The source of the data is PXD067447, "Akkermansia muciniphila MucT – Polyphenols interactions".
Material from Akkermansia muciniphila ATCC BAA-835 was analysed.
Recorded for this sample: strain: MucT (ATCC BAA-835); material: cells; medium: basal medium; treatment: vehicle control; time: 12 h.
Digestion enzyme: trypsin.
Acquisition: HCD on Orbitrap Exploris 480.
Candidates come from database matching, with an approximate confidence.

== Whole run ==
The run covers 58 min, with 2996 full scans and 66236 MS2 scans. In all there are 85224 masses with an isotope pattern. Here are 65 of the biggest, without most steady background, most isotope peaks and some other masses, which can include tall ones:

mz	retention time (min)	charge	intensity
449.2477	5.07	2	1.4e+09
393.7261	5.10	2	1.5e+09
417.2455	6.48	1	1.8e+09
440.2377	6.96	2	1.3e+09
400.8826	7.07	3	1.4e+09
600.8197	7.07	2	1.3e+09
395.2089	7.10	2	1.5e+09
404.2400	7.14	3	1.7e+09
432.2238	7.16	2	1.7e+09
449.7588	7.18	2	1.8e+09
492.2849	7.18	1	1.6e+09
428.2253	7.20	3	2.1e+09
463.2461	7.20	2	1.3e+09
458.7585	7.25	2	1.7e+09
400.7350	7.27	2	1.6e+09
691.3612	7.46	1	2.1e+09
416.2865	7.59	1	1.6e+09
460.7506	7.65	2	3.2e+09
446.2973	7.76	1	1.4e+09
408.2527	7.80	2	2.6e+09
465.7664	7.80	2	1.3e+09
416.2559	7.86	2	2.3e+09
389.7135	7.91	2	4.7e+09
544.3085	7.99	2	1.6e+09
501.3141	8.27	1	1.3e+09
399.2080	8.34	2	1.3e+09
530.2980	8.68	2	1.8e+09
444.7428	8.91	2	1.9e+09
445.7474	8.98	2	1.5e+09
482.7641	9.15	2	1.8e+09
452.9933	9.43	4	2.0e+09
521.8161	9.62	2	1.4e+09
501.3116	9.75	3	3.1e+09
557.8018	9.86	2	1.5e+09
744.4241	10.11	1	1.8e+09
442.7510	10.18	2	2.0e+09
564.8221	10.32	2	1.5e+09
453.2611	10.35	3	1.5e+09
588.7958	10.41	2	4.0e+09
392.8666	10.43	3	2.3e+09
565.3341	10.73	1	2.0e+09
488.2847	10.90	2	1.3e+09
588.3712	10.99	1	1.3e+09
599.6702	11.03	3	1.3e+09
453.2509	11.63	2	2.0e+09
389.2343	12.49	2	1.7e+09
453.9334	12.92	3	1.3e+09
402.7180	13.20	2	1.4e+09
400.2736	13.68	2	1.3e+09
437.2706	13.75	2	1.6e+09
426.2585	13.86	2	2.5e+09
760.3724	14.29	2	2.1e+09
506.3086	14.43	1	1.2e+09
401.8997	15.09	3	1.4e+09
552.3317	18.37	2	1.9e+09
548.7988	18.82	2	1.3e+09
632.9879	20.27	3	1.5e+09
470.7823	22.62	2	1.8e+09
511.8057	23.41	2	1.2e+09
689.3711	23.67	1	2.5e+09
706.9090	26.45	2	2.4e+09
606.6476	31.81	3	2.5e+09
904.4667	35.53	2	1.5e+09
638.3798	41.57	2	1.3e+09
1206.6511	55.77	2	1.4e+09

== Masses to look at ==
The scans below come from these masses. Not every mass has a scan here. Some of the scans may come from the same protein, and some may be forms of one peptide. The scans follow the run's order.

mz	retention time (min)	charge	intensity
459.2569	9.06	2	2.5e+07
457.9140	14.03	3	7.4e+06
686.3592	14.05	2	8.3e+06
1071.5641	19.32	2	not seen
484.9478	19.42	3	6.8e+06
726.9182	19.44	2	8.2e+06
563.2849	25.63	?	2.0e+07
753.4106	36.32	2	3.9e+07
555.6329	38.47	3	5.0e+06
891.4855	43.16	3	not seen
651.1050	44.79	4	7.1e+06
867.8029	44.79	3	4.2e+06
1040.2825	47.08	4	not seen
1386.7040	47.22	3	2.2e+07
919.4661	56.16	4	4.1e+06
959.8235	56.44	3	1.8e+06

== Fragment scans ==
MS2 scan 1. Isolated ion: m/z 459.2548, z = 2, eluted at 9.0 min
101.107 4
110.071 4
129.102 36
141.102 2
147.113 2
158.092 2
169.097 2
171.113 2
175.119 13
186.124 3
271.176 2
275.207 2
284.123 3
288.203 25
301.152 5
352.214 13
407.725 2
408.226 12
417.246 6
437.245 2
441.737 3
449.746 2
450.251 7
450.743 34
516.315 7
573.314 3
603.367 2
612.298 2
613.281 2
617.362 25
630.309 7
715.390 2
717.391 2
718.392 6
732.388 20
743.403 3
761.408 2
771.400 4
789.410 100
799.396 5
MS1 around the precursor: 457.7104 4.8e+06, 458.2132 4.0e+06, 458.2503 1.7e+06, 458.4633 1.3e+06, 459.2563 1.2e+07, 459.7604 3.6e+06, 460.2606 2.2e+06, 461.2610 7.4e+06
Annotated peaks: a1 = 101.11 | y1-NH3 = 158.09 | b2-NH3 = 169.10 | y1 = 175.12 | b2 = 186.12 | y2-NH3 = 271.18 | b3-NH3 = 284.12 | y2 = 288.20 | b3 = 301.15 | y3 = 417.25 | precursor-H2O^2+ = 450.25 | precursor-NH3^2+ = 450.74 | y4 = 516.32 | b6-H2O = 612.30 | b6-NH3 = 613.28 | y5 = 617.36 | b6 = 630.31 | y6 = 732.39 | y7-H2O = 771.40 | y7 = 789.41
Peptide matches:
1. KGDTVEIR (high)
Protein: Pyruvate kinase (Amuc_0431, B2UNF7)

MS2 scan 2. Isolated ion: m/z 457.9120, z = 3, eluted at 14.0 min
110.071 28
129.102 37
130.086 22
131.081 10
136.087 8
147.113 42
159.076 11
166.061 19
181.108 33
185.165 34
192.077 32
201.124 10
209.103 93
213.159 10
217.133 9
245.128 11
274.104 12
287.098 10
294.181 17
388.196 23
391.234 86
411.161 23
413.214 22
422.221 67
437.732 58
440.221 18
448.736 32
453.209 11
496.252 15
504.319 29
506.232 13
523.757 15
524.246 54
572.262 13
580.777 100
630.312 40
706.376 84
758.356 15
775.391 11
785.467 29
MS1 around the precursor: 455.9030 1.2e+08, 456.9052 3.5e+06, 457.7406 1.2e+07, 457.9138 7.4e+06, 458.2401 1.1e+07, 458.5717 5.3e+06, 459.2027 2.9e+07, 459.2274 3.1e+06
Annotated peaks: immonium H = 110.07 | y1-H2O = 129.10 | y1-NH3 = 130.09 | a2 = 131.08 | y1 = 147.11 | b2 = 159.08 | b3 = 274.10 | b5-H2O = 440.22 | y6 = 785.47
Peptide matches:
1. TGDLAEPYHLKK (fairly high)
Protein: Pyruvate kinase (Amuc_0431, B2UNF7)

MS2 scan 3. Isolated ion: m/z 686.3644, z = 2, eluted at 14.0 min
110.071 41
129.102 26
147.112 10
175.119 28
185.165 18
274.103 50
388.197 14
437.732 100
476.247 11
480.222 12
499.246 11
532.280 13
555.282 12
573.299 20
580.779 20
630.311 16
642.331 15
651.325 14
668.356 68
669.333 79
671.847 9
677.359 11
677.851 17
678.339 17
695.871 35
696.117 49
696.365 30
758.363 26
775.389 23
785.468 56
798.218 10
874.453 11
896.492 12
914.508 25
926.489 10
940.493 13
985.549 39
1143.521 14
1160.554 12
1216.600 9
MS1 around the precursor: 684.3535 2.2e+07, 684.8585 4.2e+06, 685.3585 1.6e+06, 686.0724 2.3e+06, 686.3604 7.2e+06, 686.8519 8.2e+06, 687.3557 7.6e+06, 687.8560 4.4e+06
Same neutral mass as scan 2, in a different charge state and at about the same time. Shared peaks include scan 2's b3, y1 and y6.
Annotated peaks: immonium H = 110.07 | y1-H2O = 129.10 | y1 = 147.11 | b3 = 274.10 | precursor-H2O^2+ = 677.36 | precursor-NH3^2+ = 677.85 | y6 = 785.47 | y7-H2O = 896.49 | y7 = 914.51 | y8 = 985.55
Peptide matches:
1. TGDLAEPYHLKK (fairly high)
Protein: Pyruvate kinase (Amuc_0431, B2UNF7)

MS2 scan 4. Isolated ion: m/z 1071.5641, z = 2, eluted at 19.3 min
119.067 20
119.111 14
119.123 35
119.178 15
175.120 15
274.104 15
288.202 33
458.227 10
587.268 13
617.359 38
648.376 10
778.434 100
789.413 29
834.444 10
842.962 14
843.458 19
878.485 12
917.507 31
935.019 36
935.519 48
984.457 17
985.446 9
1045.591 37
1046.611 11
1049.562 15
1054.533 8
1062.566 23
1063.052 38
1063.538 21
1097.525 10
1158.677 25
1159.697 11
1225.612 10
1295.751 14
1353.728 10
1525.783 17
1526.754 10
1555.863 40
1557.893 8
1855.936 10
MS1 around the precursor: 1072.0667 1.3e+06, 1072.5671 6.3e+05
Against scan 3, this peptide measures about 770.40 Da heavier. Recurring here: that scan's b3. Shifted by that mass: scan 3's y1 to 917.51 (y8 here), y6 to 1555.86 (y13 here).
Annotated peaks: y1 = 175.12 | b3 = 274.10 | y2 = 288.20 | b5 = 458.23 | b6 = 587.27 | y5 = 617.36 | y11^2+ = 648.38 | y13^2+ = 778.43 | y7 = 789.41 | y14-NH3^2+ = 834.44 | y14^2+ = 842.96 | y14^2+ 13C = 843.46 | y15^2+ = 878.49 | y8 = 917.51 | y16^2+ = 935.02 | y16^2+ 13C = 935.52 | b9 = 984.46 | y9 = 1045.59 | precursor-H2O^2+ = 1062.57 | precursor-NH3^2+ = 1063.05 | b10 = 1097.53 | y10 = 1158.68 | b11 = 1225.61 | y11 = 1295.75 | b12 = 1353.73 | b14 = 1525.78 | y13 = 1555.86
Peptide matches:
1. TGDLAEPYHLKKGDTVEIR (high)
Protein: Pyruvate kinase (Amuc_0431, B2UNF7)

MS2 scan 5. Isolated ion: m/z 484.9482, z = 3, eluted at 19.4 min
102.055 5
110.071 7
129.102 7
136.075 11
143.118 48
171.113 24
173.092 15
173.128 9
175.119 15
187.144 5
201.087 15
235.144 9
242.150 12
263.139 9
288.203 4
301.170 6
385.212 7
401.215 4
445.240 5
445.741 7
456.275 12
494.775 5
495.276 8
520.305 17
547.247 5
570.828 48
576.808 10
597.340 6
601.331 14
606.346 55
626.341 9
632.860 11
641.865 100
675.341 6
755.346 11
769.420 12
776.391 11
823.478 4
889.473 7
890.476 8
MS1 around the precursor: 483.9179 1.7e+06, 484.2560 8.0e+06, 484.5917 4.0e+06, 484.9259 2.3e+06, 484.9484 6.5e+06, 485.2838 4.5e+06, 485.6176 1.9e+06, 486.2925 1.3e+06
Annotated peaks: immonium E = 102.06 | a2 = 143.12 | b2 = 171.11 | internal AT = 173.09 | y1 = 175.12 | b3 = 242.15 | y3 = 401.22 | y8^2+ = 456.28 | y9^2+ = 520.31 | y10^2+ = 570.83 | y11-H2O^2+ = 597.34 | y11^2+ = 606.35 | y12-H2O^2+ = 632.86 | y12^2+ = 641.87 | y7-NH3 = 823.48
Peptide matches:
1. GLAATQAAVLRPER (high)
Protein: Pyruvate kinase (Amuc_0431, B2UNF7)
Another precursor seems to contribute: AEVYVLTKEEGGR (3+, m/z 484.26): b2 = 201.09 | y5 = 547.25 | y6 = 675.34 | y7 = 776.39 | y8 = 889.47

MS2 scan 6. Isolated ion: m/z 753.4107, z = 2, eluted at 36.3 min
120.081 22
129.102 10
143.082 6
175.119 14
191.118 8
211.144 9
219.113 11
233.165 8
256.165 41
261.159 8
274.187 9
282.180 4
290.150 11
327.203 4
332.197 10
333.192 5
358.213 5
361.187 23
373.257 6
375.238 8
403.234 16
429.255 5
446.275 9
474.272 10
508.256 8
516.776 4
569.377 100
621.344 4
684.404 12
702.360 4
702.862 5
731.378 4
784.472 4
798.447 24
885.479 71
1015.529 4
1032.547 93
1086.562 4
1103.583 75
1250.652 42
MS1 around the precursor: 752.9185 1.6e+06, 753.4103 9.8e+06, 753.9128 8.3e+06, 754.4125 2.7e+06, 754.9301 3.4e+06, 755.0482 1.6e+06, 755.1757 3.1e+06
Annotated peaks: immonium F = 120.08 | b2 = 143.08 | y1 = 175.12 | internal FA-CO = 191.12 | internal FA = 219.11 | internal IF-CO = 233.17 | b3 = 256.17 | internal IF = 261.16 | y2 = 274.19 | internal AIF = 332.20 | y3 = 373.26 | a4 = 375.24 | b4 = 403.23 | a5 = 446.28 | b5 = 474.27 | y9^2+ = 516.78 | y5 = 569.38 | b6 = 621.34 | y6 = 684.40 | y7 = 798.45 | y8 = 885.48 | y9-NH3 = 1015.53 | y9 = 1032.55 | y10-NH3 = 1086.56 | y10 = 1103.58 | y11 = 1250.65
Peptide matches:
1. AAIFAFSNDPVVVR (high)
Protein: Pyruvate kinase (Amuc_0431, B2UNF7)

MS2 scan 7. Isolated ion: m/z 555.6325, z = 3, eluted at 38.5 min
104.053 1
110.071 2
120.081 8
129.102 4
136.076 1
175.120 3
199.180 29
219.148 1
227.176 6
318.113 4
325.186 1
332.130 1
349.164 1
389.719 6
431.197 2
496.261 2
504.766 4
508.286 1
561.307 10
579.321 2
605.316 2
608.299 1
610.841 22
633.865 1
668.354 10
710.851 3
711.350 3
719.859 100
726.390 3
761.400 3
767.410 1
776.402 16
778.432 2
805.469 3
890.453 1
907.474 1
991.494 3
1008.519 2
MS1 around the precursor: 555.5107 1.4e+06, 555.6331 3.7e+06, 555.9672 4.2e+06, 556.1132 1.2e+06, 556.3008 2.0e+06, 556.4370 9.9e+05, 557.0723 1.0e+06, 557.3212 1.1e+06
Annotated peaks: immonium F = 120.08 | y1 = 175.12 | a2 = 199.18 | b2 = 227.18 | internal CDV = 318.11 | internal ICD = 332.13 | y7^2+ = 389.72 | internal ICDV = 431.20 | y9^2+ = 504.77 | y10^2+ = 561.31 | y5-NH3 = 605.32 | y11^2+ = 610.84 | y12^2+ = 668.35 | y13-H2O^2+ = 710.85 | y13-NH3^2+ = 711.35 | y13^2+ = 719.86 | y7-NH3 = 761.40 | y14^2+ = 776.40 | y7 = 778.43 | y8-NH3 = 890.45 | y8 = 907.47 | y9-NH3 = 991.49 | y9 = 1008.52
Peptide matches:
1. LICDVLTEGVFGSRR (high)
Protein: Pyruvate kinase (Amuc_0431, B2UNF7)

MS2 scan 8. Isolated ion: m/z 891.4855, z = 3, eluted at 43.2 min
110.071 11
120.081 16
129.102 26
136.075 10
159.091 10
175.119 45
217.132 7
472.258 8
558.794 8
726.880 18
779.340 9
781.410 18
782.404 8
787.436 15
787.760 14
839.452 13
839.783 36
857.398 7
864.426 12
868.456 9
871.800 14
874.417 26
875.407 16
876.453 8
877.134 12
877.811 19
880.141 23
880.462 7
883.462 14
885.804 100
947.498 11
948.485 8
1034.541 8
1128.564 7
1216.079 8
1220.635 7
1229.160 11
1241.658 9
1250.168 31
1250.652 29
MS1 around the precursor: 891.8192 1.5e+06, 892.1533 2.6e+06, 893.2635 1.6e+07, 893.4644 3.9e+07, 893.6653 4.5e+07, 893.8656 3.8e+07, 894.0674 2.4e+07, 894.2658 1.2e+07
Annotated peaks: immonium F = 120.08 | y1 = 175.12 | b12^2+ = 726.88 | b7 = 781.41 | y15^2+ = 868.46 | precursor-NH3^3+ = 885.80
Peptide matches:
1. IAEVRPDRLIC[+71.0371]DVLTEGVFGSRR (very low)
Protein: Pyruvate kinase (Amuc_0431, B2UNF7), if the peptide is right

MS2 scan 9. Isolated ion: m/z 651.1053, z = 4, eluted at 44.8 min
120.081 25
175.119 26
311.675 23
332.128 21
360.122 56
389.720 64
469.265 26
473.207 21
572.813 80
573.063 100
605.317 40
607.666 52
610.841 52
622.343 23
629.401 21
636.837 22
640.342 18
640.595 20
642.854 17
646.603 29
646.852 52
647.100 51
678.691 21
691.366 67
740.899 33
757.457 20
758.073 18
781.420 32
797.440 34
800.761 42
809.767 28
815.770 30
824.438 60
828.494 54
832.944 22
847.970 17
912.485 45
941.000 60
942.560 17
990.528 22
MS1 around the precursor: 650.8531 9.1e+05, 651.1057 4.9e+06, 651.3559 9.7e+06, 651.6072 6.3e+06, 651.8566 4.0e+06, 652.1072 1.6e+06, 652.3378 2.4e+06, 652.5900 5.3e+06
Relative to scan 7, the neutral mass is about 936.52 Da heavier. The peaks in common include that scan's y1, y7^2+ and y11^2+.
Annotated peaks: immonium F = 120.08 | y1 = 175.12 | y5^2+ = 311.68 | internal ICD = 332.13 | y7^2+ = 389.72 | b8^2+ = 469.27 | y20^4+ = 572.81 | y20^4+ 13C = 573.06 | y5-NH3 = 605.32 | y16^3+ = 607.67 | y11^2+ = 610.84 | y5 = 622.34 | precursor-H2O^4+ = 646.60 | precursor-NH3^4+ = 646.85 | precursor-NH3^4+ 13C = 647.10 | b12^2+ = 691.37 | b13^2+ = 740.90 | b7 = 781.42 | b14^2+ = 797.44 | b22^3+ = 809.77 | y15-NH3^2+ = 824.44 | y15^2+ = 832.94 | b15^2+ = 847.97 | b16^2+ = 912.49 | b17^2+ = 941.00 | b18^2+ = 990.53
Peptide matches:
1. IAEVRPDRLICDVLTEGVFGSRR (fairly high)
Protein: Pyruvate kinase (Amuc_0431, B2UNF7)

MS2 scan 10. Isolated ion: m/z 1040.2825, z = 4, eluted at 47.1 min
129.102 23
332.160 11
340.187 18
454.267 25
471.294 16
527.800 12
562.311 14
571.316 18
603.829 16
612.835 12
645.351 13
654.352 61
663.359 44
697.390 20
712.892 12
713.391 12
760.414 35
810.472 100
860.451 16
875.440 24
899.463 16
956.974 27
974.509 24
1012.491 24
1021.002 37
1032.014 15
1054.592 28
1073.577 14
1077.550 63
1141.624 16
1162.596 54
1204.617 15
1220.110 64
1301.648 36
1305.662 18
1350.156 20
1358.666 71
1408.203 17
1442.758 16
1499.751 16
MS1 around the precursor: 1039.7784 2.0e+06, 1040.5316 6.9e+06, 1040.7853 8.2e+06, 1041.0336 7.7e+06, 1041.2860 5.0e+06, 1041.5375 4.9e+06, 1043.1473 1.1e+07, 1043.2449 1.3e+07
Annotated peaks: internal PFS = 332.16 | internal PEL = 340.19 | b9^2+ = 454.27 | b5 = 471.29 | b10^2+ = 527.80 | b11-H2O^2+ = 562.31 | b11^2+ = 571.32 | b12-H2O^2+ = 612.84 | b13-H2O^2+ = 663.36 | b7 = 697.39 | b14-H2O^2+ = 712.89 | b14-NH3^2+ = 713.39 | y7 = 760.41 | b8 = 810.47 | b16^2+ = 860.45 | y8 = 875.44 | y17^2+ = 899.46 | y18^2+ = 956.97 | y9 = 974.51 | y19-NH3^2+ = 1012.49 | y19^2+ = 1021.00 | b10 = 1054.59 | y10 = 1073.58 | y20^2+ = 1077.55 | b11 = 1141.62 | y22^2+ = 1162.60 | y11 = 1204.62 | y23^2+ = 1220.11 | y24^2+ = 1301.65 | y12 = 1305.66 | y25^2+ = 1358.67 | y26^2+ = 1408.20 | y14 = 1499.75
Peptide matches:
1. LGTAKPELPFSTTVNYDGLLQDVQAGHTMVVDNGGILMR (high)
Protein: Pyruvate kinase (Amuc_0431, B2UNF7)

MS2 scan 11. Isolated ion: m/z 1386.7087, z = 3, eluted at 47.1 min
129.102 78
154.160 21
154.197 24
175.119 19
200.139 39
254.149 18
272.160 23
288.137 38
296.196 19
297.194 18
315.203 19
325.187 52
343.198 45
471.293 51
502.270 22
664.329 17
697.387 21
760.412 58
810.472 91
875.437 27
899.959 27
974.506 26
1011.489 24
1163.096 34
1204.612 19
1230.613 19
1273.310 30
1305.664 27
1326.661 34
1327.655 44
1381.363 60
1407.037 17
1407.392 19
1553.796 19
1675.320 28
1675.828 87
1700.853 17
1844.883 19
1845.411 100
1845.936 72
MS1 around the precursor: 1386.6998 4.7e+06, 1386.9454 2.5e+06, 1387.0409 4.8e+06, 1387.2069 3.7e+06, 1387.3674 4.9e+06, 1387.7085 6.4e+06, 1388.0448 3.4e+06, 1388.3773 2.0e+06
The same neutral mass as scan 10, in a different charge state and at about the same time. The peaks in common include that scan's b5, b7, b8, y7, y8, y9, y11 and y12.
Annotated peaks: y1 = 175.12 | b3-H2O = 254.15 | b3 = 272.16 | internal AKP = 297.19 | a4 = 315.20 | b4-H2O = 325.19 | b4 = 343.20 | b5 = 471.29 | b7 = 697.39 | y7 = 760.41 | b8 = 810.47 | y8 = 875.44 | y9 = 974.51 | y11 = 1204.61 | y12 = 1305.66
Peptide matches:
1. LGTAKPELPFSTTVNYDGLLQDVQAGHTMVVDNGGILMR (fairly high)
Protein: Pyruvate kinase (Amuc_0431, B2UNF7)

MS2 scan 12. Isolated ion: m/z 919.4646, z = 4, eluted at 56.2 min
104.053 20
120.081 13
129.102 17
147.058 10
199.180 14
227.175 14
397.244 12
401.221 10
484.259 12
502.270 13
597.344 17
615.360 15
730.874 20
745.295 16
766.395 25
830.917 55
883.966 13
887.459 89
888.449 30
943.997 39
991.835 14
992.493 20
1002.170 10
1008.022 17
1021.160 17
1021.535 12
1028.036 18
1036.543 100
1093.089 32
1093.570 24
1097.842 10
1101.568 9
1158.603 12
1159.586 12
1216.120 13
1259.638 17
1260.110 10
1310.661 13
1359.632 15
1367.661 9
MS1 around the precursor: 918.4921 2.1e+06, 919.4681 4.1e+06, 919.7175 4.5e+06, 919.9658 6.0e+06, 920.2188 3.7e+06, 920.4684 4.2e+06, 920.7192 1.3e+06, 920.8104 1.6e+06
Annotated peaks: immonium M = 104.05 | immonium F = 120.08 | y1-H2O = 129.10 | a2 = 199.18 | b2 = 227.18 | b3 = 401.22 | b4-H2O = 484.26 | b4 = 502.27 | b5-H2O = 597.34 | b5 = 615.36 | y13^2+ = 730.87 | y14^2+ = 766.40 | y15^2+ = 830.92 | y16^2+ = 887.46 | y17^2+ = 944.00 | y18^2+ = 1008.02 | y19-NH3^2+ = 1028.04 | y19^2+ = 1036.54 | y20^2+ = 1093.09 | y9-H2O = 1101.57 | y21^2+ = 1158.60 | y22^2+ = 1216.12 | y23^2+ = 1259.64 | b13 = 1359.63 | y25^2+ = 1367.66
Peptide matches:
1. IIC[+71.0371]TIGPATDTSDMLGQLIEAGANVFRLNMSHSK (low)
Protein: Pyruvate kinase (Amuc_0431, B2UNF7), if the peptide is right

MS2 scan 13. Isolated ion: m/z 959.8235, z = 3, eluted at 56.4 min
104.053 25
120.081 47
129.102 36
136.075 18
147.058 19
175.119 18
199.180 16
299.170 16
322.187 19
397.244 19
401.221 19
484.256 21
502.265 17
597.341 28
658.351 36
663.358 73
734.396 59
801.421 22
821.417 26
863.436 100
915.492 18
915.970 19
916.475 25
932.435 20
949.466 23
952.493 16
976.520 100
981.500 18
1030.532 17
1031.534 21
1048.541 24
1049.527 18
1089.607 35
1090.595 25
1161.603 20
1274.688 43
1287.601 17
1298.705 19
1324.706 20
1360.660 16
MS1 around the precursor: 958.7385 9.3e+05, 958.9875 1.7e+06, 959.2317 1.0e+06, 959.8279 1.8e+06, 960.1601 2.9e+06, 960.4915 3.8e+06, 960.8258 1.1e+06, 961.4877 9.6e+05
Annotated peaks: immonium M = 104.05 | immonium F = 120.08 | y1 = 175.12 | a2 = 199.18 | internal LGQ = 299.17 | y2 = 322.19 | b3 = 401.22 | b4-H2O = 484.26 | b4 = 502.27 | b5-H2O = 597.34 | y6 = 663.36 | y7 = 734.40 | y8 = 863.44 | y9 = 976.52 | y10 = 1089.61 | y12 = 1274.69
Peptide matches:
1. IIC[+71.0371]TIGPATDTSDMLGQLIEAGANVFR (low)
Protein: Pyruvate kinase (Amuc_0431, B2UNF7), if the peptide is right

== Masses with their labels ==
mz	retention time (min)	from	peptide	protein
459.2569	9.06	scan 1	KGDTVEIR	Pyruvate kinase (B2UNF7)
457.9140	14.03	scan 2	TGDLAEPYHLKK	Pyruvate kinase (B2UNF7)
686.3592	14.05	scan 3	TGDLAEPYHLKK	Pyruvate kinase (B2UNF7)
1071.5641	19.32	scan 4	TGDLAEPYHLKKGDTVEIR	Pyruvate kinase (B2UNF7)
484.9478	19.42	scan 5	GLAATQAAVLRPER	Pyruvate kinase (B2UNF7)
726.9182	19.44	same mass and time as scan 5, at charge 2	GLAATQAAVLRPER	Pyruvate kinase (B2UNF7)
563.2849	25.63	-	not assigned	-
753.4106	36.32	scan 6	AAIFAFSNDPVVVR	Pyruvate kinase (B2UNF7)
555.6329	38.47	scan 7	LICDVLTEGVFGSRR	Pyruvate kinase (B2UNF7)
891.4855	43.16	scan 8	IAEVRPDRLIC[+71.0371]DVLTEGVFGSRR (only a guess)	Pyruvate kinase (B2UNF7), if the peptide is right
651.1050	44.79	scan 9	IAEVRPDRLICDVLTEGVFGSRR	Pyruvate kinase (B2UNF7)
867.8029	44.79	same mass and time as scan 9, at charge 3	IAEVRPDRLICDVLTEGVFGSRR	Pyruvate kinase (B2UNF7)
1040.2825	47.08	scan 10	LGTAKPELPFSTTVNYDGLLQDVQAGHTMVVDNGGILMR	Pyruvate kinase (B2UNF7)
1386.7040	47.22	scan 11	LGTAKPELPFSTTVNYDGLLQDVQAGHTMVVDNGGILMR	Pyruvate kinase (B2UNF7)
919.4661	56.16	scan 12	IIC[+71.0371]TIGPATDTSDMLGQLIEAGANVFRLNMSHSK (only a guess)	Pyruvate kinase (B2UNF7), if the peptide is right
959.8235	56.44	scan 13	IIC[+71.0371]TIGPATDTSDMLGQLIEAGANVFR (only a guess)	Pyruvate kinase (B2UNF7), if the peptide is right

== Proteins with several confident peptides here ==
- Scans 1, 2, 3, 4, 5, 6, 7, 9, 10 and 11: 8 peptides of Pyruvate kinase (Amuc_0431, B2UNF7). These scans cover residues 80-160 and 382-409 of its 473 residues. Scans 8, 12 and 13 may belong here too.